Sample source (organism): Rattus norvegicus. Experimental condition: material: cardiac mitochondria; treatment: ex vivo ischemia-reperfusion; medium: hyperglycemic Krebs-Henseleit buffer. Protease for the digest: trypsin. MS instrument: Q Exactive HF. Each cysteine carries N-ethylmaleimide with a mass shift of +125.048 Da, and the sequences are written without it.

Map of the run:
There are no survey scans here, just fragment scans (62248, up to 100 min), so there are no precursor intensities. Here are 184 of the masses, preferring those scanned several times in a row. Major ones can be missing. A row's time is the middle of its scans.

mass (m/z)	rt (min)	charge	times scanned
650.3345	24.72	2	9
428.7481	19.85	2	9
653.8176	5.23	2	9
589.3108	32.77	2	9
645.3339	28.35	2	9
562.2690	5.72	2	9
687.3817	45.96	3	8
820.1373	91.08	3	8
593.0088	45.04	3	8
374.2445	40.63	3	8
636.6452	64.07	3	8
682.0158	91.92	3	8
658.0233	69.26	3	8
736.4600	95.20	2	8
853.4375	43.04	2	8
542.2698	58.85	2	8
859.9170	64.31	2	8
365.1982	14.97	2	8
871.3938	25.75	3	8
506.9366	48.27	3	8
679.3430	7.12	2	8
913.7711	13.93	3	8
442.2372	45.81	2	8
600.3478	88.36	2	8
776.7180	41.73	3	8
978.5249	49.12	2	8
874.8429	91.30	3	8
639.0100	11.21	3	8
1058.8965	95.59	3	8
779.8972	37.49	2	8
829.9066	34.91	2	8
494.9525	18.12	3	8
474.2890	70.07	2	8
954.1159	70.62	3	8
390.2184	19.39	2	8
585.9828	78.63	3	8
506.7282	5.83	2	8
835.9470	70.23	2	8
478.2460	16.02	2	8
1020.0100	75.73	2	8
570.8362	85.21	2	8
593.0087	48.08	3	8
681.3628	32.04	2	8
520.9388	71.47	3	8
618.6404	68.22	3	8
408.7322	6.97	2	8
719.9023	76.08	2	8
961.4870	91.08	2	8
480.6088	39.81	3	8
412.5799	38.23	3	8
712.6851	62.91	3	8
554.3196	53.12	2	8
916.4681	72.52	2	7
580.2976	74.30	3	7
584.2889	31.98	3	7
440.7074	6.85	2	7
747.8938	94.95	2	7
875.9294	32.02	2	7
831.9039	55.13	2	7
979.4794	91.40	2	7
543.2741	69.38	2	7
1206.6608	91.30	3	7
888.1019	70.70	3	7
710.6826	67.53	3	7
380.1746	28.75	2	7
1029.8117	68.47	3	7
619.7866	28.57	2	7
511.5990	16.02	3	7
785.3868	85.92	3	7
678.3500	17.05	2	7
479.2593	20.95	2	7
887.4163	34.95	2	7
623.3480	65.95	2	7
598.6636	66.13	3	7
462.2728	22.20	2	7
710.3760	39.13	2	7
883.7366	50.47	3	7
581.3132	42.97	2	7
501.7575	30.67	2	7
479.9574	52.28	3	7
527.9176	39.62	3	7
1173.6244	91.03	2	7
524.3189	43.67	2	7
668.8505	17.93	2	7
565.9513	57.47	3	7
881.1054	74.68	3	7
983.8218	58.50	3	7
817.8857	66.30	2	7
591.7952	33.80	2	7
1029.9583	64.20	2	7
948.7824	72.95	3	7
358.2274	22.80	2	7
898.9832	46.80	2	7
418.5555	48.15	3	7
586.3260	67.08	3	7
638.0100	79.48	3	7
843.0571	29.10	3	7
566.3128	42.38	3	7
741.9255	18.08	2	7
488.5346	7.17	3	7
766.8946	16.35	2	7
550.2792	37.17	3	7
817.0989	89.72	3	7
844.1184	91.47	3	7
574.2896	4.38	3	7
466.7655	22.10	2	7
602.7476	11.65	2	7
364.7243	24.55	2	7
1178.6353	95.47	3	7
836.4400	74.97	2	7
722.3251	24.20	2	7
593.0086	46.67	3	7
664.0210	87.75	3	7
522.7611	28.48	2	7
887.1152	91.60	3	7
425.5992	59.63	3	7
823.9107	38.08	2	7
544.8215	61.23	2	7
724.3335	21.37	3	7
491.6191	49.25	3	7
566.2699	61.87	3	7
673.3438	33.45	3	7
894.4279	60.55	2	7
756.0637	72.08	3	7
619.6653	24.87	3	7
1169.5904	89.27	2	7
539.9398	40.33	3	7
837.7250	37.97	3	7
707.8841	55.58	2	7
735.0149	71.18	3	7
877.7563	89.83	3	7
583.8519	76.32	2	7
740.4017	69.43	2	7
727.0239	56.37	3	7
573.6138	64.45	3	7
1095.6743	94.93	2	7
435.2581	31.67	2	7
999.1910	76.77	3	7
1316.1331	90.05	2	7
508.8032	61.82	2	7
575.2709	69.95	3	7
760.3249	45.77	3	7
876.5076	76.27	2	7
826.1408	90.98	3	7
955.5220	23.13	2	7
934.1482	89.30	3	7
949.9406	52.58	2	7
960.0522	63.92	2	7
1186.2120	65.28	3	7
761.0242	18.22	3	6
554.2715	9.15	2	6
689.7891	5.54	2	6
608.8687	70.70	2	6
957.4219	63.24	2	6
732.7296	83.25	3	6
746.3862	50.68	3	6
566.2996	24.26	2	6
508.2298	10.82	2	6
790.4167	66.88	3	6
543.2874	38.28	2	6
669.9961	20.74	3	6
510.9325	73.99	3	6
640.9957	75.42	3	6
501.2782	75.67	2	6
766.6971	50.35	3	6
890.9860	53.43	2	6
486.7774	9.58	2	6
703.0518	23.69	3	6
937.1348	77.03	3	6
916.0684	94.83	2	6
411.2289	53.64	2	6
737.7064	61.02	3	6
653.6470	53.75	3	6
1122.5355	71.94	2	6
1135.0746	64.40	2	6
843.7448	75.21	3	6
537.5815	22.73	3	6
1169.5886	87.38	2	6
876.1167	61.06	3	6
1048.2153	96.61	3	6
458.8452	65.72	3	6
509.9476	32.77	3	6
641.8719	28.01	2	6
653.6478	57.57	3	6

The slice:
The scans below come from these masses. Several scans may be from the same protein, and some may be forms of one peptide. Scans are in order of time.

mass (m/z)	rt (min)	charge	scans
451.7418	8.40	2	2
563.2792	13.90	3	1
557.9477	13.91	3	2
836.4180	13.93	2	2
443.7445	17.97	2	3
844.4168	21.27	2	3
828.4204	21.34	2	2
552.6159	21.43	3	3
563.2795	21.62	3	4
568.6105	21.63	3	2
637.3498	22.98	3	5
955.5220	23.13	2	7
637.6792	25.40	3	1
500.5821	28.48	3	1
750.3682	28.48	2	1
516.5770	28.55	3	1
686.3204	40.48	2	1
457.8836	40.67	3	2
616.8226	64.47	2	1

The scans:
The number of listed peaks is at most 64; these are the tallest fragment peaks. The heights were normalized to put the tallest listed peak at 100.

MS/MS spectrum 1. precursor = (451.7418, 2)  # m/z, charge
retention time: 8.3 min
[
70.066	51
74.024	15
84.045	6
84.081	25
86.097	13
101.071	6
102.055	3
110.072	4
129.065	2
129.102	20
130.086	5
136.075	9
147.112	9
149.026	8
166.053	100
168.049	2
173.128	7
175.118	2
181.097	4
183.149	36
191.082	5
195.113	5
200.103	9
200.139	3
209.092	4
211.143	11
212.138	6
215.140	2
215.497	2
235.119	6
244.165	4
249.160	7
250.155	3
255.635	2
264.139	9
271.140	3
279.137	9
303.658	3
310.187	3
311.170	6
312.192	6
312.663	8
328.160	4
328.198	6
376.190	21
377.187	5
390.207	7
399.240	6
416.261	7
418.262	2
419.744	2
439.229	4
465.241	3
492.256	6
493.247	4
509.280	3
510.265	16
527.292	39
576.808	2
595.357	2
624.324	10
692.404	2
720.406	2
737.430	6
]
Possible peptides:
  KAQAQPIM(ox)	very strong, 99%
Annotated peaks: 166.053 y1, 70.066 immonium P, 527.292 b5, 183.149 PI-CO internal, 84.081 immonium K-NH3, 376.190 y3, 510.265 b5-NH3, 86.097 immonium L/I, 211.143 PI internal, 279.137 y2, 200.103 AQ internal, 84.045 immonium Q-NH3, 312.192 y3-CH4SO, 311.170 b3-NH3, 737.430 b7, 328.198 b3, 101.071 immonium Q, 328.160 QAQ internal, 509.280 b5-H2O, 310.187 b3-H2O, 102.055 y1-CH4SO, 271.140 AQA internal, 200.139 b2, 419.744 precursor-CH4SO^2+, 215.140 y2-CH4SO, 720.406 b7-NH3, 255.635 b5-NH3^2+

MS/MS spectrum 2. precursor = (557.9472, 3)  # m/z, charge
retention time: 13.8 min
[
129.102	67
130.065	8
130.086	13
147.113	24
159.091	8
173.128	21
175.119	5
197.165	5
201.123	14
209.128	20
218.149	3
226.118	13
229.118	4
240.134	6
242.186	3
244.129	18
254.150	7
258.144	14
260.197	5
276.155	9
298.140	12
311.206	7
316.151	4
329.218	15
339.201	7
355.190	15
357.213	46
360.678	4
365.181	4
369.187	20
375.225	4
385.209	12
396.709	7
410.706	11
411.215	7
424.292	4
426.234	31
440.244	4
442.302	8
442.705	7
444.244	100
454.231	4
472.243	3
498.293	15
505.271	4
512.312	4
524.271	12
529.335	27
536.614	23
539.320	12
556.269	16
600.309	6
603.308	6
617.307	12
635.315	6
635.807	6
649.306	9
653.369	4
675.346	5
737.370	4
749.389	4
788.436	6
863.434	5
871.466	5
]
Possible peptides:
  RKEGEHM(ox)INWVEK	very strong, 99%
Annotated peaks: 129.102 y1-H2O, 357.213 y3-H2O, 147.113 y1, 536.614 precursor-CH4SO^3+, 369.187 b6^2+, 556.269 b9^2+, 258.144 y2-H2O, 130.086 y1-NH3, 649.306 b10^2+, 276.155 y2, 159.091 immonium W, 442.705 b7^2+, 600.309 b5, 788.436 y6, 871.466 y7-CH4SO, 675.346 y5, 737.370 b6, 375.225 y3, 360.678 b6-NH3^2+

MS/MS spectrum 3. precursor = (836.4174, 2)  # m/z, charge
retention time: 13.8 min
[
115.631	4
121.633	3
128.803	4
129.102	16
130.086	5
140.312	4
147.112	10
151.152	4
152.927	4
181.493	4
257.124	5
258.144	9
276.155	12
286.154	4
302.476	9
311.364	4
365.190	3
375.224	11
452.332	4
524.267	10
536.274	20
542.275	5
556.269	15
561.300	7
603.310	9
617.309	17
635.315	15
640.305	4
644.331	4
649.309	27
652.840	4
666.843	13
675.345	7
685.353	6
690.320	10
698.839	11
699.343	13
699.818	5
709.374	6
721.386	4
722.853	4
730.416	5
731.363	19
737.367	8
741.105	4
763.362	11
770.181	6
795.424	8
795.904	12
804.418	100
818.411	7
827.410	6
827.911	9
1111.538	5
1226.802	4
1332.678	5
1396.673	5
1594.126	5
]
Same neutral mass as scan 2, in a different charge state and at about the same time. Shared peaks include that scan's b6, b9^2+, b10^2+, y1, y2, y3 and y5.
Possible peptides:
  RKEGEHM(ox)INWVEK	very strong, 99%
Annotated peaks: 804.418 precursor-CH4SO^2+, 649.309 b10^2+, 129.102 y1-H2O, 556.269 b9^2+, 699.343 b11^2+ iso1, 276.155 y2, 763.362 b12^2+, 698.839 b11^2+, 375.224 y3, 147.112 y1, 827.911 precursor-NH3^2+, 258.144 y2-H2O, 737.367 b6, 561.300 y4, 675.345 y5, 827.410 precursor-H2O^2+, 709.374 a6, 130.086 y1-NH3, 1111.538 b9, 1332.678 b11-CH4SO, 1396.673 b11, 640.305 b10-H2O^2+

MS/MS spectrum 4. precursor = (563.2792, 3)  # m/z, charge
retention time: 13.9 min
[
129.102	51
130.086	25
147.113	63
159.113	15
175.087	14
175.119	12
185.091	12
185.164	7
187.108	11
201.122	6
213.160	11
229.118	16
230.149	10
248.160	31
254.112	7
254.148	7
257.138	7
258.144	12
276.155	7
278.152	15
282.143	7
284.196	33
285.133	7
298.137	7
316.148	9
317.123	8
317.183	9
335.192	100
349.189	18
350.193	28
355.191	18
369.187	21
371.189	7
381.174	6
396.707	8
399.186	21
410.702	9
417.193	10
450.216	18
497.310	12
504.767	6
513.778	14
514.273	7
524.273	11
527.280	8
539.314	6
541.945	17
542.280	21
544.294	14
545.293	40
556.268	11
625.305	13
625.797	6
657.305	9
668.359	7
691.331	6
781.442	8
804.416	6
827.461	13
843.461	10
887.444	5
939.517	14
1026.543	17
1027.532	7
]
Relative to scan 3, this peptide measures about 16.00 Da heavier. The peaks in common include scan 3's b9^2+, y1 and y2. Moved by the same mass, divided by the ion's charge: scan 3's b10^2+ to 657.305.
Possible peptides:
  RKEGEHM(ox)INW(ox)VEK	strong, 90%
Annotated peaks: 147.113 y1, 129.102 y1-H2O, 130.086 y1-NH3, 369.187 b6^2+, 542.280 precursor-CH4SO^3+ iso1, 541.945 precursor-CH4SO^3+, 258.144 y2-H2O, 556.268 b9^2+, 657.305 b10^2+, 276.155 y2, 804.416 y6

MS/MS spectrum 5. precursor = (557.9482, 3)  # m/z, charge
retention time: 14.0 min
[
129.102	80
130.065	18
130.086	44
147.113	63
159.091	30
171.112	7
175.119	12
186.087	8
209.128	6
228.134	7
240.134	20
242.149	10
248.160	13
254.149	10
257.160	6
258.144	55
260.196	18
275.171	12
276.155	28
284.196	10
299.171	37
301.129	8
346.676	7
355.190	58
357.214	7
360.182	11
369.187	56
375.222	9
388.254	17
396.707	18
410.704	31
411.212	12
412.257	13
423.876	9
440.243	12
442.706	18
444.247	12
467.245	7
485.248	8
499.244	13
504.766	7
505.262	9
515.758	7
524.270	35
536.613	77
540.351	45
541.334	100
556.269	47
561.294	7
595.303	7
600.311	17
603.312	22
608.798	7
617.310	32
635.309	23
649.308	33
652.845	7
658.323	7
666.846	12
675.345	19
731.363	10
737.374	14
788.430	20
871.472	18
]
The same neutral mass as scan 3, in a different charge state and at about the same time. Shared peaks include scan 3's b6, b9^2+, b10^2+, y1, y2, y3 and y5.
Possible peptides:
  RKEGEHM(ox)INWVEK	very strong, 99%
Annotated peaks: 129.102 y1-H2O, 536.613 precursor-CH4SO^3+, 147.113 y1, 369.187 b6^2+, 258.144 y2-H2O, 556.269 b9^2+, 130.086 y1-NH3, 649.308 b10^2+, 159.091 immonium W, 276.155 y2, 788.430 y6, 675.345 y5, 442.706 b7^2+, 600.311 b5, 737.374 b6, 499.244 b8^2+, 360.182 b6-H2O^2+, 375.222 y3, 658.323 y5-NH3, 357.214 y3-H2O

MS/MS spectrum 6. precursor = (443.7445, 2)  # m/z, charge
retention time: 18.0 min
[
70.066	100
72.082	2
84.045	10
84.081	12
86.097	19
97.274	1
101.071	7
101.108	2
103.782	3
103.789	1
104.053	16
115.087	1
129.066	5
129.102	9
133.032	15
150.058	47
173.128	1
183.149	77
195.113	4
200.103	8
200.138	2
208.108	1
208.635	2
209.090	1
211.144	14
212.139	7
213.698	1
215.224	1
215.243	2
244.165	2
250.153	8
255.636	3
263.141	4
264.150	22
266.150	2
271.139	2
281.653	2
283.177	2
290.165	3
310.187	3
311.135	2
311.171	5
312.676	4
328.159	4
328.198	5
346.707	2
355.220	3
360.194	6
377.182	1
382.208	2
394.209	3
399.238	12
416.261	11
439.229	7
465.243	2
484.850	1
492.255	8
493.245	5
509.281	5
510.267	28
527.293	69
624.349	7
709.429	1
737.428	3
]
Against scan 1, this peptide measures about 15.99 Da lighter. Shared peaks include scan 1's b2, b3, b5 and b7. Moved by the same mass: that scan's y1 to 150.058, y2 to 263.141, y3 to 360.194.
Possible peptides:
  KAQAQPIM	very strong, 99%
Annotated peaks: 70.066 immonium P, 183.149 PI-CO internal, 527.293 b5, 150.058 y1, 510.267 b5-NH3, 264.150 b5^2+, 86.097 immonium L/I, 104.053 immonium M, 211.144 PI internal, 84.081 immonium K-NH3, 399.238 b4, 84.045 immonium Q-NH3, 200.103 AQ internal, 101.071 immonium Q, 624.349 b6, 360.194 y3, 311.171 b3-NH3, 509.281 b5-H2O, 328.198 b3, 312.676 b6^2+, 263.141 y2, 328.159 QAQ internal, 737.428 b7, 255.636 b5-NH3^2+, 310.187 b3-H2O, 200.138 b2, 271.139 AQA internal, 101.108 a1, 382.208 b4-NH3

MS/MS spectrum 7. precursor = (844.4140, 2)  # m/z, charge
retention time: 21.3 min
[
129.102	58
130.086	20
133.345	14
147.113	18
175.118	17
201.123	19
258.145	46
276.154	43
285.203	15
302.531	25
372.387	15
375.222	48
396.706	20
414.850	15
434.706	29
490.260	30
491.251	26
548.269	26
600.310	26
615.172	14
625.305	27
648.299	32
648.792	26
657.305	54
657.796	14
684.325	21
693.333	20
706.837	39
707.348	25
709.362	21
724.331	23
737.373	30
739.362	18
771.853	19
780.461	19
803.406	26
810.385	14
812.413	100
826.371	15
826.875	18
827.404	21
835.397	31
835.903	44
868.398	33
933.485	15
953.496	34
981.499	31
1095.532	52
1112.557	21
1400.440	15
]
Same neutral mass as scan 4, at another charge, but 7 min later. A modification may sit on another residue here, which would move the fragments between the two sites. Shared peaks include that scan's b10^2+, y1 and y2.
Possible peptides:
  RKEGEHMINW(diox)VEK	strong, 90%
Annotated peaks: 129.102 y1-H2O, 657.305 b10^2+, 1095.532 b9, 375.222 y3, 258.145 y2-H2O, 835.903 precursor-NH3^2+, 276.154 y2, 706.837 b11^2+, 953.496 a8, 868.398 b7, 648.299 b10-H2O^2+, 835.397 precursor-H2O^2+, 981.499 b8, 737.373 b6, 434.706 b7^2+, 491.251 b8^2+, 803.406 y6-NH3, 548.269 b9^2+, 600.310 b5, 648.792 b10-NH3^2+, 130.086 y1-NH3, 147.113 y1, 285.203 b2

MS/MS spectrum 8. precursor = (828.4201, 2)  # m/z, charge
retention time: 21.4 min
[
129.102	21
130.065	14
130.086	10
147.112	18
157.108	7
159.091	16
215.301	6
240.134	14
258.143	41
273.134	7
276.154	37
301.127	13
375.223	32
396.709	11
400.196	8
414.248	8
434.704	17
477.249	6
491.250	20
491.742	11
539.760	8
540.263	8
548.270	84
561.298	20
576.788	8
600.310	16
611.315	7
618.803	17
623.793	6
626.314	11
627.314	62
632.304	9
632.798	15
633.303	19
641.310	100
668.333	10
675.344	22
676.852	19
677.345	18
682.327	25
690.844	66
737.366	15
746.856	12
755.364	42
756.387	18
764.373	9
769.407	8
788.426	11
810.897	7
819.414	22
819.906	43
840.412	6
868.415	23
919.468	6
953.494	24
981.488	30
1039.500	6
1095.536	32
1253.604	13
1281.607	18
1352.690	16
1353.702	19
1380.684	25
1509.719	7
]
Against scan 2, the neutral mass is about 15.99 Da lighter. Shared peaks include that scan's b5, b6, y1, y2, y3, y5 and y6. Moved by the same mass, divided by the ion's charge: scan 2's b7^2+ to 434.704, b9^2+ to 548.270, b10^2+ to 641.310.
Possible peptides:
  RKEGEHMINWVEK	very strong, 99%
Annotated peaks: 641.310 b10^2+, 548.270 b9^2+, 690.844 b11^2+, 819.906 precursor-NH3^2+, 755.364 b12^2+, 258.143 y2-H2O, 276.154 y2, 375.223 y3, 1095.536 b9, 981.488 b8, 682.327 b11-NH3^2+, 1380.684 b11, 953.494 a8, 868.415 b7, 819.414 precursor-H2O^2+, 675.344 y5, 129.102 y1-H2O, 561.298 y4, 491.250 b8^2+, 1353.702 a11 iso1, 633.303 b10-NH3^2+ iso1, 1281.607 b10, 147.112 y1, 434.704 b7^2+, 600.310 b5, 1352.690 a11, 159.091 immonium W, 632.798 b10-NH3^2+, 737.366 b6, 301.127 NW internal, 746.856 b12-NH3^2+, 788.426 y6, 130.086 y1-NH3, 632.304 b10-H2O^2+, 400.196 NWV internal, 540.263 b9-NH3^2+ iso1, 539.760 b9-NH3^2+, 414.248 b3, 1509.719 b12, 273.134 NW-CO internal, 1039.500 y8-NH3, 919.468 y7, 840.412 a7

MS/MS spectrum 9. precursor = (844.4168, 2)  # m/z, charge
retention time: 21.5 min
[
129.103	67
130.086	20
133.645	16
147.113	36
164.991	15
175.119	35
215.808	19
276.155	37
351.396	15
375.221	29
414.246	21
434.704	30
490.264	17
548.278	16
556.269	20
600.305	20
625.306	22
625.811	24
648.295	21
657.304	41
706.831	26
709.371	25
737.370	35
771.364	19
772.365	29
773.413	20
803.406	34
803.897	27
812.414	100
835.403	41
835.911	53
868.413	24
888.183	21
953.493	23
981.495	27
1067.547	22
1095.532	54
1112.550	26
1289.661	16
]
The same precursor as scan 7 and at about the same time. Shared peaks include that scan's b8, b9, b9^2+, b10^2+, b11^2+, y1, y2 and y3.
Possible peptides:
  RKEGEHMINW(diox)VEK	strong, 90%
Annotated peaks: 129.103 y1-H2O, 1095.532 b9, 835.911 precursor-NH3^2+, 835.403 precursor-H2O^2+, 657.304 b10^2+, 276.155 y2, 147.113 y1, 737.370 b6, 803.406 y6-NH3, 434.704 b7^2+, 375.221 y3, 981.495 b8, 706.831 b11^2+, 709.371 a6, 868.413 b7, 953.493 a8, 1067.547 a9, 648.295 b10-H2O^2+, 414.246 b3, 130.086 y1-NH3, 600.305 b5, 771.364 b12^2+, 548.278 b9^2+

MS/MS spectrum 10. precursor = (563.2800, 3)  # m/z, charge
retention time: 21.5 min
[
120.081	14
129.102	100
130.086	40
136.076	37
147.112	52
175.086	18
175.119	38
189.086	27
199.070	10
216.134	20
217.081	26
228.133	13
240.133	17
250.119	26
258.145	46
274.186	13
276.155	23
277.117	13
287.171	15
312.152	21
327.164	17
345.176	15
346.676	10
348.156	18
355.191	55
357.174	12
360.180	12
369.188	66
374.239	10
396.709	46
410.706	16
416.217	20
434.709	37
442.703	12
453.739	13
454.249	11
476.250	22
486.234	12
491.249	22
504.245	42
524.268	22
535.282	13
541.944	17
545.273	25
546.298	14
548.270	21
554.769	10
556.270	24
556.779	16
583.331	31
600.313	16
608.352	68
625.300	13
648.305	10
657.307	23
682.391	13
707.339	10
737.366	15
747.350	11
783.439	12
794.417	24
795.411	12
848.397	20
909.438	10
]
The same neutral mass as scan 9, in a different charge state and at about the same time. Shared peaks include scan 9's b5, b6, b7^2+, b9^2+, b10^2+, y1 and y2.
Possible peptides:
  RKEGEHMINW(diox)VEK	strong, 90%
Annotated peaks: 129.102 y1-H2O, 369.188 b6^2+, 147.112 y1, 258.145 y2-H2O, 130.086 y1-NH3, 434.709 b7^2+, 545.273 INW(diox)V internal, 276.155 y2, 657.307 b10^2+, 491.249 b8^2+, 548.270 b9^2+, 410.706 y6^2+, 600.313 b5, 737.366 b6, 360.180 b6-H2O^2+, 707.339 y5, 648.305 b10-H2O^2+

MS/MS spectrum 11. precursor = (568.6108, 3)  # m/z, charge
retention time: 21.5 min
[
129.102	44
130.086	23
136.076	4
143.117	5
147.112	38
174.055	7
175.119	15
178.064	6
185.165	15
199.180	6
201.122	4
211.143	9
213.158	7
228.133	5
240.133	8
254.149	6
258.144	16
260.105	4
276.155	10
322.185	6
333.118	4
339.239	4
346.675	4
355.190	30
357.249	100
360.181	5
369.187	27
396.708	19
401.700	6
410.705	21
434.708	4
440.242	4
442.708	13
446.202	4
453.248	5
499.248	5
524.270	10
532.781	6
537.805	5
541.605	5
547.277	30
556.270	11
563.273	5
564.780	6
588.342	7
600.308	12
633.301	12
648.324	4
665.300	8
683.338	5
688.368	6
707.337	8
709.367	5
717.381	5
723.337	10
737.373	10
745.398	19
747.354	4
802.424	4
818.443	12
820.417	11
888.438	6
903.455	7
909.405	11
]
Compared with scan 9, this peptide measures about 15.99 Da heavier. Shared peaks include scan 9's b5, b6, y1 and y2. Moved by the same mass, divided by the ion's charge: scan 9's b7^2+ to 442.708, b9^2+ to 556.270, b10^2+ to 665.300.
Possible peptides:
  RKEGEHM(ox)INW(diox)VEK	strong, 90%
Annotated peaks: 129.102 y1-H2O, 147.112 y1, 547.277 precursor-CH4SO^3+, 369.187 b6^2+, 130.086 y1-NH3, 410.705 y6^2+, 258.144 y2-H2O, 442.708 b7^2+, 600.308 b5, 556.270 b9^2+, 820.417 y6, 737.373 b6, 276.155 y2, 665.300 b10^2+, 707.337 y5, 903.455 y7-CH4SO, 453.248 b4-H2O, 360.181 b6-H2O^2+, 499.248 b8^2+, 709.367 a6, 446.202 INW(diox) internal

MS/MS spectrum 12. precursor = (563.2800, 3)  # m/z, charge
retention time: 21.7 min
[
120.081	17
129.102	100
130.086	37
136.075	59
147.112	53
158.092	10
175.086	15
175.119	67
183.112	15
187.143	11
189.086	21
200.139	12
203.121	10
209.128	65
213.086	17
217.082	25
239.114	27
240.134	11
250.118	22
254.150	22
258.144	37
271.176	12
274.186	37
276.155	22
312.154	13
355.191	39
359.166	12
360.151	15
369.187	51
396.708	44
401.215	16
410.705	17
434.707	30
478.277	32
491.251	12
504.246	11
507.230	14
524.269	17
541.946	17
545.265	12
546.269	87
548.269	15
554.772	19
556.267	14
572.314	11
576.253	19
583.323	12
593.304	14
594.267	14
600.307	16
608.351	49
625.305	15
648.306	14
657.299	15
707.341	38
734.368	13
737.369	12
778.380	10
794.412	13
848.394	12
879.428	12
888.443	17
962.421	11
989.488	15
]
The same precursor as scan 10 and at about the same time. Recurring here: that scan's b7^2+, b8^2+, b9^2+, b10^2+, y1, y2, y5 and y6^2+.
Possible peptides:
  RKEGEHMINW(diox)VEK	strong, 90%
Annotated peaks: 129.102 y1-H2O, 147.112 y1, 369.187 b6^2+, 707.341 y5, 130.086 y1-NH3, 258.144 y2-H2O, 434.707 b7^2+, 276.155 y2, 410.705 y6^2+, 600.307 b5, 657.299 b10^2+, 548.269 b9^2+, 648.306 b10-H2O^2+, 491.251 b8^2+, 737.369 b6, 572.314 a5

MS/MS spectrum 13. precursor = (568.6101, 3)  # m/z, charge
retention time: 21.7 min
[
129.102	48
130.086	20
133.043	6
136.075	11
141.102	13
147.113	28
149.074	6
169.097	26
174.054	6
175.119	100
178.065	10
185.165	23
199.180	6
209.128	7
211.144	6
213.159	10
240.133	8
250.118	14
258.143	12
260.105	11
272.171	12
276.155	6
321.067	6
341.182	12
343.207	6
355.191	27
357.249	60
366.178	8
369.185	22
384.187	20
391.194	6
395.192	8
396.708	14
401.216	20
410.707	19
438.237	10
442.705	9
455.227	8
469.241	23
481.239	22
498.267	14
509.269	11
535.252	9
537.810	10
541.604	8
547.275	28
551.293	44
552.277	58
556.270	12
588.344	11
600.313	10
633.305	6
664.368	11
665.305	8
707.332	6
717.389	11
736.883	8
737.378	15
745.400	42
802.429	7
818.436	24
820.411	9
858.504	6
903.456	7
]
Same precursor as scan 11 and at about the same time. Shared peaks include scan 11's b7^2+, b9^2+, b10^2+, y1, y2, y5, y6 and y6^2+.
Possible peptides:
  RKEGEHM(ox)INW(diox)VEK	strong, 90%
Annotated peaks: 129.102 y1-H2O, 147.113 y1, 547.275 precursor-CH4SO^3+, 369.185 b6^2+, 130.086 y1-NH3, 410.707 y6^2+, 737.378 b6, 258.143 y2-H2O, 556.270 b9^2+, 600.313 b5, 820.411 y6, 442.705 b7^2+, 665.305 b10^2+, 903.456 y7-CH4SO, 276.155 y2, 707.332 y5

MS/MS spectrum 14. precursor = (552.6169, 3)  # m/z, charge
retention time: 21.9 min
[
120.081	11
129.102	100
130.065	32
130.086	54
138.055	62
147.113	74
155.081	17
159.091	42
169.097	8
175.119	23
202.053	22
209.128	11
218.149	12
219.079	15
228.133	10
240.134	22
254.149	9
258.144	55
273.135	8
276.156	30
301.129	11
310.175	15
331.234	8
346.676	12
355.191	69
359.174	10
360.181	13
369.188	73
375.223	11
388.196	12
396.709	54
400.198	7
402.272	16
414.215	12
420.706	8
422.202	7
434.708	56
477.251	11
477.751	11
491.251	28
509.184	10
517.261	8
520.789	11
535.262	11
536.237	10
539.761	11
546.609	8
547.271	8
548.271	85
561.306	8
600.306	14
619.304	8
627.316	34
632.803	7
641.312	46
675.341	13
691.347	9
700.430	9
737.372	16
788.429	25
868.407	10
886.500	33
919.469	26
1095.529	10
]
Same neutral mass as scan 8, in a different charge state and at about the same time. Recurring here: scan 8's b10^2+, y1, y2, y3, y4, y5, y6 and y7.
Possible peptides:
  RKEGEHMINWVEK	very strong, 99%
Annotated peaks: 129.102 y1-H2O, 548.271 b9^2+, 147.113 y1, 369.188 b6^2+, 434.708 b7^2+, 258.144 y2-H2O, 130.086 y1-NH3, 641.312 b10^2+, 159.091 immonium W, 276.156 y2, 491.251 b8^2+, 919.469 y7, 788.429 y6, 737.372 b6, 600.306 b5, 675.341 y5, 360.181 b6-H2O^2+, 414.215 INW internal, 301.129 NW internal, 375.223 y3, 539.761 b9-NH3^2+, 228.133 IN internal, 868.407 b7, 359.174 MIN internal, 1095.529 b9, 546.609 precursor-H2O^3+, 561.306 y4, 273.135 NW-CO internal, 632.803 b10-NH3^2+, 400.198 NWV internal

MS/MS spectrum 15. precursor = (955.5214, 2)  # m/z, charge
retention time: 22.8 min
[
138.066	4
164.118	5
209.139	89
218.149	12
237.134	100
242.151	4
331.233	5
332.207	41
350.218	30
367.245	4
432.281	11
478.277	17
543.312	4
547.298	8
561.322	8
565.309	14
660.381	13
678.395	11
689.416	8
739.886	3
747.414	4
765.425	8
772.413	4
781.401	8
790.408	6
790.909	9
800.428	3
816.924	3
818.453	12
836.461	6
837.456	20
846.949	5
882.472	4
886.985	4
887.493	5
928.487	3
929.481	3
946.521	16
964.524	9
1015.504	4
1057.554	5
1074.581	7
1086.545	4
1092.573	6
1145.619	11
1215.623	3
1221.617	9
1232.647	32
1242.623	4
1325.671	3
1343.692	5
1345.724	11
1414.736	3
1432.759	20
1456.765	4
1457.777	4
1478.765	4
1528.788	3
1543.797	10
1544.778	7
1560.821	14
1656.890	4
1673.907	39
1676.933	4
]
Possible peptides:
  HVIQSISAQQEKETIAK	very strong, 99%
Annotated peaks: 237.134 b2, 209.139 a2, 332.207 b3-H2O, 1673.907 y15, 1232.647 y11, 350.218 b3, 1432.759 y13, 837.456 y15^2+, 478.277 b4, 946.521 y8, 1560.821 y14, 565.309 b5, 660.381 b6-H2O, 218.149 y2, 818.453 y7, 432.281 y4, 678.395 b6, 1345.724 y12, 1145.619 y10, 1543.797 y14-NH3, 1221.617 b11, 790.909 b14^2+ iso1, 964.524 b9, 547.298 b5-H2O, 689.416 y6, 561.322 y5, 765.425 b7, 781.401 b14-H2O^2+, 1074.581 y9, 836.461 b8, 790.408 b14^2+, 1092.573 b10, 331.233 y3, 1057.554 y9-NH3, 887.493 y16^2+ iso1, 846.949 b15^2+, 1656.890 y15-NH3, 747.414 b7-H2O, 543.312 y5-H2O, 882.472 b16^2+, 886.985 y16^2+, 242.151 IQ internal, 1478.765 b13, 772.413 y14-NH3^2+, 1215.623 y11-NH3, 929.481 y8-NH3, 1414.736 y13-H2O, 739.886 b13^2+

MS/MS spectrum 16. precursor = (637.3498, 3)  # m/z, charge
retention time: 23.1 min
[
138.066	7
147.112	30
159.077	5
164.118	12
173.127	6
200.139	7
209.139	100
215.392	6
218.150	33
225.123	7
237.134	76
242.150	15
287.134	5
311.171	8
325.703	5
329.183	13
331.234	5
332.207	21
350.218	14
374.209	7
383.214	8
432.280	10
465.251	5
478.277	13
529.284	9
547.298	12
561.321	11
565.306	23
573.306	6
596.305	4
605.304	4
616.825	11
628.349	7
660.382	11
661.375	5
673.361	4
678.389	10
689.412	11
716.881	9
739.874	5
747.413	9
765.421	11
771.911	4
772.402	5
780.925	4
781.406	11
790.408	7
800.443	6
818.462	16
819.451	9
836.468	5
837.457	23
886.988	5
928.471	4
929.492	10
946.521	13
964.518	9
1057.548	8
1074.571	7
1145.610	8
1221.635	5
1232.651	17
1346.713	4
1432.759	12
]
Same neutral mass as scan 15, in a different charge state and at about the same time. Recurring here: that scan's y7, y8, y9, y10, y11, y13, y15^2+ and y16^2+.
Possible peptides:
  HVIQSISAQQEKETIAK	very strong, 99%
Annotated peaks: 209.139 a2, 237.134 b2, 218.150 y2, 147.112 y1, 837.457 y15^2+, 565.306 b5, 332.207 b3-H2O, 1232.651 y11, 818.462 y7, 242.150 IQ internal, 350.218 b3, 946.521 y8, 329.183 IQS internal, 478.277 b4, 1432.759 y13, 547.298 b5-H2O, 616.825 y11^2+, 781.406 b14-H2O^2+, 561.321 y5, 660.382 b6-H2O, 765.421 b7, 689.412 y6, 929.492 y8-NH3, 432.280 y4, 678.389 b6, 747.413 b7-H2O, 716.881 y13^2+, 964.518 b9, 529.284 y9-NH3^2+, 311.171 IQS-H2O internal, 1057.548 y9-NH3, 383.214 b7^2+, 1145.610 y10, 1074.571 y9, 790.408 b14^2+, 200.139 y2-H2O, 374.209 b7-H2O^2+, 573.306 y10^2+, 800.443 y7-H2O, 739.874 b13^2+, 159.077 SA internal, 331.234 y3, 886.988 y16^2+, 661.375 b6-NH3, 287.134 SAQ internal, 836.468 b8, 1221.635 b11, 465.251 y8-NH3^2+, 772.402 y14-NH3^2+, 780.925 y14^2+, 771.911 y14-H2O^2+, 673.361 y12^2+

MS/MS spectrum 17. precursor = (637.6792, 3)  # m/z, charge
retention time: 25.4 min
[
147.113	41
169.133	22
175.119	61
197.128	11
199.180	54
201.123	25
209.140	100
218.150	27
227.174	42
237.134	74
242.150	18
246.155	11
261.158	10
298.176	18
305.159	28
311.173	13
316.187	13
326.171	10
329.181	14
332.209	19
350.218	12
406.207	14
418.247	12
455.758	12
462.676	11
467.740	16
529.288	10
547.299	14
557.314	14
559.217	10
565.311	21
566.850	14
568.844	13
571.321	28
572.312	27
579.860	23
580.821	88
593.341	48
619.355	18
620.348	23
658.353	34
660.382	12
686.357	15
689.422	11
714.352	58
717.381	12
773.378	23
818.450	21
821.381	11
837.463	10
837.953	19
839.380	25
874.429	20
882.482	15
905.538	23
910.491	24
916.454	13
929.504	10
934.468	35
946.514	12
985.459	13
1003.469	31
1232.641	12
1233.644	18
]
Against scan 15, this peptide measures about 0.99 Da heavier. Recurring here: that scan's b2, b3, b5, y2, y6, y7 and y8. Shifted by that mass, divided by the ion's charge: scan 15's y11 to 1233.644, y15^2+ to 837.953.
Possible peptides:
  HVIQSISAQ(deam)QEKETIAK	moderate, 70%
  HVIQSISAQQEKETIAK selected as M+1	very weak, 20%
Annotated peaks, taking the likeliest candidate: 209.140 a2, 237.134 b2, 147.113 y1, 218.150 y2, 201.123 y2-NH3, 565.311 b5, 818.450 y7, 332.209 b3-H2O, 837.953 y15^2+, 1233.644 y11, 329.181 IQS internal, 547.299 b5-H2O, 311.173 IQS-H2O internal, 717.381 y13^2+, 350.218 b3, 946.514 y8, 660.382 b6-H2O, 689.422 y6, 529.288 y9-H2O^2+, 929.504 y8-NH3

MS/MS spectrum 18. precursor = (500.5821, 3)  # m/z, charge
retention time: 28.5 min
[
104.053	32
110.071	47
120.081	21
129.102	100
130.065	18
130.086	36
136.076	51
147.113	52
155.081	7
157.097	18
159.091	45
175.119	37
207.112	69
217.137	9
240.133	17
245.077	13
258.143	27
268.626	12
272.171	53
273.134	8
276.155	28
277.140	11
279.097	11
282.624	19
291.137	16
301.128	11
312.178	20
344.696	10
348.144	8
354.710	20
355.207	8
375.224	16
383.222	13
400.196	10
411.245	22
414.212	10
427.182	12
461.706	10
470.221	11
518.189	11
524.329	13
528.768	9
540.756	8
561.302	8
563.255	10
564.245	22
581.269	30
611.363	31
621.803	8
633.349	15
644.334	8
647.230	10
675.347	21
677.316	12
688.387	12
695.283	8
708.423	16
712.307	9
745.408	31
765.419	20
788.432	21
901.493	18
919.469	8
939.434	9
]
Relative to scan 8, the neutral mass is about 156.10 Da lighter. Shared peaks include that scan's y1, y2, y3, y4, y5, y6 and y7. Shifted by that mass, divided by the ion's charge: that scan's b3 to 258.143 (b2 here), b6 to 581.269 (b5 here), b7 to 712.307 (b6 here), b9 to 939.434 (b8 here), b9^2+ to 470.221 (b8^2+ here).
Possible peptides:
  KEGEHMINWVEK	very strong, 99%
Annotated peaks: 129.102 y1-H2O, 147.113 y1, 110.071 immonium H, 159.091 immonium W, 130.086 y1-NH3, 104.053 immonium M, 581.269 b5, 276.155 y2, 258.143 b2, 564.245 b5-NH3, 788.432 y6, 675.347 y5, 282.624 b5-NH3^2+, 240.133 b2-H2O, 291.137 b5^2+, 375.224 y3, 677.316 b11^2+, 427.182 b4-NH3, 470.221 b8^2+, 301.128 NW internal, 400.196 NWV internal, 414.212 INW internal, 563.255 b9^2+, 461.706 b8-NH3^2+, 712.307 b6, 528.768 y8^2+, 939.434 b8, 348.144 b6-NH3^2+, 561.302 y4, 273.134 NW-CO internal, 621.803 y10^2+, 695.283 b6-NH3, 919.469 y7

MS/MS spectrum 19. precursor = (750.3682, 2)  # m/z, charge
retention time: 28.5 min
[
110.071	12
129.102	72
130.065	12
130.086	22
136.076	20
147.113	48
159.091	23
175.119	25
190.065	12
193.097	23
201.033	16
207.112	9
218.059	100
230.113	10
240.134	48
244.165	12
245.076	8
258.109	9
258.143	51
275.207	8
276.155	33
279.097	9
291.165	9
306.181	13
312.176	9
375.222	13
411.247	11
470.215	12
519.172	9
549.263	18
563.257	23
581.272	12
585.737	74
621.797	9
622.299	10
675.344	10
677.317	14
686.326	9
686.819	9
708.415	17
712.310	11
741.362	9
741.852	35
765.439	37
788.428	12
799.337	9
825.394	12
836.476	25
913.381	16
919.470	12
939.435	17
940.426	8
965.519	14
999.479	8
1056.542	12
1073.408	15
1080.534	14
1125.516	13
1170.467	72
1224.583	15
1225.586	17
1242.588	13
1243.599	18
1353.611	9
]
Same neutral mass as scan 18, in a different charge state and at about the same time. Recurring here: that scan's b11^2+, y1, y2, y3, y5, y6, y7 and y10^2+.
Possible peptides:
  KEGEHMINWVEK	very strong, 99%
Annotated peaks: 129.102 y1-H2O, 258.143 b2, 240.134 b2-H2O, 147.113 y1, 741.852 precursor-NH3^2+, 276.155 y2, 159.091 immonium W, 563.257 b9^2+, 130.086 y1-NH3, 1225.586 y10-NH3, 939.435 b8, 1224.583 b10, 677.317 b11^2+, 1125.516 b9, 1242.588 y10, 375.222 y3, 788.428 y6, 919.470 y7, 581.272 b5, 1056.542 y8, 470.215 b8^2+, 825.394 b7, 110.071 immonium H, 712.310 b6, 675.344 y5, 622.299 y10^2+ iso1, 1353.611 b11, 686.326 y11^2+, 741.362 precursor-H2O^2+, 621.797 y10^2+
Apparently also in the isolation window: QEYDEAGPSIVHR [z=2] - 175.119 y1, 258.109 b2, 312.176 y2, 411.247 y3, 708.415 y6, 765.439 y7, 836.476 y8, 965.519 y9, 1243.599 y11

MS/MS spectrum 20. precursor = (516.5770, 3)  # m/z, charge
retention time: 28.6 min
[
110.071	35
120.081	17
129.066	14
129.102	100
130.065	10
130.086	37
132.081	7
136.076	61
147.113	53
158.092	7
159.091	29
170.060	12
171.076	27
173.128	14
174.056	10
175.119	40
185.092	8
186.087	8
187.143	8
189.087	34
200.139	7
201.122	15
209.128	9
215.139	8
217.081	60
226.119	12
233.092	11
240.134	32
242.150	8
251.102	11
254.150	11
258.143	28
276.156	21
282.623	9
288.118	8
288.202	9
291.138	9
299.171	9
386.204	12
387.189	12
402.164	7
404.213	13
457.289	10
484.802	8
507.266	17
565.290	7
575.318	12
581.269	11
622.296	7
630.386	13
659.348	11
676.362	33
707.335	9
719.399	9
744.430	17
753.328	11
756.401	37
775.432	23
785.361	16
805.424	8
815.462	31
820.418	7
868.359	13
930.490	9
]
Compared with scan 13, the neutral mass is about 156.10 Da lighter. Shared peaks include that scan's y1, y2, y5 and y6. Moved by the same mass, divided by the ion's charge: that scan's b6 to 581.269 (b5 here), b6^2+ to 291.138 (b5^2+ here).
Possible peptides:
  KEGEHM(ox)INW(diox)VEK	strong, 85%
  something unlisted	very weak, 15%
Annotated peaks: 129.102 y1-H2O, 147.113 y1, 130.086 y1-NH3, 110.071 immonium H, 240.134 b2-H2O, 159.091 immonium W, 258.143 b2, 276.156 y2, 581.269 b5, 282.623 b5-NH3^2+, 707.335 y5, 291.138 b5^2+, 820.418 y6

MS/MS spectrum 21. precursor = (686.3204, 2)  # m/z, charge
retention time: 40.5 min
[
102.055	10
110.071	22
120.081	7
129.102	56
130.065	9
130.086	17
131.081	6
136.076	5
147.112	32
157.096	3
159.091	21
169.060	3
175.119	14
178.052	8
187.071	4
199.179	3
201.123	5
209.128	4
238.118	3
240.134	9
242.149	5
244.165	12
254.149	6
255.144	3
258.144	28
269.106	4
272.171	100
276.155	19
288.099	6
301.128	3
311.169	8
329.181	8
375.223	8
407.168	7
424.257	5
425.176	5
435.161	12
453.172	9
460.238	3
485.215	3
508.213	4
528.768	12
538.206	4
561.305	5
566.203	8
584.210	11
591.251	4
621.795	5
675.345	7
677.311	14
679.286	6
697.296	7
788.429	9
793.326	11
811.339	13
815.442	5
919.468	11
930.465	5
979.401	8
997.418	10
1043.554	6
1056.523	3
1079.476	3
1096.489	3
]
Against scan 19, this peptide measures about 128.10 Da lighter. The peaks in common include that scan's y1, y2, y3, y5, y6, y7, y8 and y10^2+. Moved by the same mass: scan 19's b5 to 453.172 (b4 here), b6 to 584.210 (b5 here), b7 to 697.296 (b6 here), b8 to 811.339 (b7 here), b9 to 997.418 (b8 here).
Possible peptides:
  EGEHMINWVEK	very strong, 99%
Annotated peaks: 129.102 y1-H2O, 147.112 y1, 258.144 y2-H2O, 110.071 immonium H, 159.091 immonium W, 276.155 y2, 130.086 y1-NH3, 677.311 precursor-H2O^2+, 811.339 b7, 528.768 y8^2+, 435.161 b4-H2O, 919.468 y7, 793.326 b7-H2O, 584.210 b5, 102.055 a1, 997.418 b8, 788.429 y6, 453.172 b4, 375.223 y3, 979.401 b8-H2O, 566.203 b5-H2O, 675.345 y5, 697.296 b6, 679.286 b6-H2O, 425.176 a4, 621.795 y10^2+, 561.305 y4, 269.106 HM internal, 187.071 b2, 460.238 y7^2+, 301.128 NW internal, 1096.489 b9, 1056.523 y8, 169.060 b2-H2O

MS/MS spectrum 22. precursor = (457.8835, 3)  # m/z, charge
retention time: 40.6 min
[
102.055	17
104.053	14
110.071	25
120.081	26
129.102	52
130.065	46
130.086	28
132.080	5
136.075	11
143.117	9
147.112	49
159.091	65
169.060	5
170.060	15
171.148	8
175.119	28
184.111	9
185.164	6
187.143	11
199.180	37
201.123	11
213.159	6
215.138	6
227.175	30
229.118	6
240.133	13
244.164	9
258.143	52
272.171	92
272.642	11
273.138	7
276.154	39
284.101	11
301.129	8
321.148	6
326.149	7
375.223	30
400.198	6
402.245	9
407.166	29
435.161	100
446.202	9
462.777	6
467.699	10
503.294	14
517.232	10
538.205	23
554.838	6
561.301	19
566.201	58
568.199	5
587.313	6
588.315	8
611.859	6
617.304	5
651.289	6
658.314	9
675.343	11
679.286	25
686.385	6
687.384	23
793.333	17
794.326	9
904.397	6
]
Same neutral mass as scan 21, at another charge and at about the same time. Recurring here: that scan's y1, y2, y3, y4 and y5.
Possible peptides:
  EGEHMINWVEK	very strong, 99%
Annotated peaks: 435.161 b4-H2O, 159.091 immonium W, 566.201 b5-H2O, 129.102 y1-H2O, 258.143 y2-H2O, 147.112 y1, 276.154 y2, 375.223 y3, 130.086 y1-NH3, 679.286 b6-H2O, 110.071 immonium H, 561.301 y4, 102.055 a1, 793.333 b7-H2O, 104.053 immonium M, 201.123 VE-CO internal, 675.343 y5, 272.642 y4-NH3^2+, 658.314 y5-NH3, 301.129 NW internal, 229.118 VE internal, 400.198 NWV internal, 169.060 b2-H2O

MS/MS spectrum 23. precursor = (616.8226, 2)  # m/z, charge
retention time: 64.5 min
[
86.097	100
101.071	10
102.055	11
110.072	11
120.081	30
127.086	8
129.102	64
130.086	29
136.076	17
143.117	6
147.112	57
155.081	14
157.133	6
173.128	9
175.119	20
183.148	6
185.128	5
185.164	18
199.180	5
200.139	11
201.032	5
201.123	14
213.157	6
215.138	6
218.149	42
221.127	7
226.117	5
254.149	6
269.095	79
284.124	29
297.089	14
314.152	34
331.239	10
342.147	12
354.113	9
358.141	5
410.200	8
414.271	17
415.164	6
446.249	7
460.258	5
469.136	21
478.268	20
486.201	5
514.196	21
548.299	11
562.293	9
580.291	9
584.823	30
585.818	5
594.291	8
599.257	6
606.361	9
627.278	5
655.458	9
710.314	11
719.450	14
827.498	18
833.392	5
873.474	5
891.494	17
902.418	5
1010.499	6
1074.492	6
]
Possible peptides:
  CIGDLKM(ox)LAK	very strong, 99%
Annotated peaks: 86.097 immonium L/I, 129.102 y1-H2O, 147.112 y1, 218.149 y2, 314.152 a2, 584.823 precursor-CH4SO^2+, 130.086 y1-NH3, 514.196 b4, 478.268 y4, 827.498 y8-CH4SO, 891.494 y8, 414.271 y4-CH4SO, 201.123 y2-NH3, 719.450 y6, 342.147 b2, 200.139 y2-H2O, 606.361 y5, 446.249 y8^2+, 873.474 y8-H2O, 460.258 y4-H2O, 627.278 b5, 486.201 a4, 902.418 b7

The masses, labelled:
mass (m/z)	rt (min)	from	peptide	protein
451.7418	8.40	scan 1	KAQAQPIM(ox)	Atp5pb
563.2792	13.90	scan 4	RKEGEHM(ox)INW(ox)VEK	Atp5pb
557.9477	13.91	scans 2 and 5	RKEGEHM(ox)INWVEK	Atp5pb
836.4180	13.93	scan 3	RKEGEHM(ox)INWVEK	Atp5pb
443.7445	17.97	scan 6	KAQAQPIM	Atp5pb
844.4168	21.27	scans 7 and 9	RKEGEHMINW(diox)VEK	Atp5pb
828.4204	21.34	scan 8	RKEGEHMINWVEK	Atp5pb
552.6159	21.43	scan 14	RKEGEHMINWVEK	Atp5pb
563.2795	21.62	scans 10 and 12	RKEGEHMINW(diox)VEK	Atp5pb
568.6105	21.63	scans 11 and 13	RKEGEHM(ox)INW(diox)VEK	Atp5pb
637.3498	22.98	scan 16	HVIQSISAQQEKETIAK	Atp5pb
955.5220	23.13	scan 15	HVIQSISAQQEKETIAK	Atp5pb
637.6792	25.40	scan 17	HVIQSISAQ(deam)QEKETIAK (uncertain)	Atp5pb
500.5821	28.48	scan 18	KEGEHMINWVEK	Atp5pb
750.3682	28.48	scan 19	KEGEHMINWVEK	Atp5pb
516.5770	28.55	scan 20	KEGEHM(ox)INW(diox)VEK	Atp5pb
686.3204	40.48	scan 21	EGEHMINWVEK	Atp5pb
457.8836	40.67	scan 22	EGEHMINWVEK	Atp5pb
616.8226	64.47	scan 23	CIGDLKM(ox)LAK	Atp5pb

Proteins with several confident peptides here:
- Scans 1, 2, 3, 4, 5, 6, 7, 8, 9, 10, 11, 12, 13, 14, 15, 16, 17, 18, 19, 20, 21, 22 and 23: 6 peptides of ATP synthase peripheral stalk subunit b, mitochondrial (Atp5pb, P19511). These scans cover residues 209-256 of its 256 residues.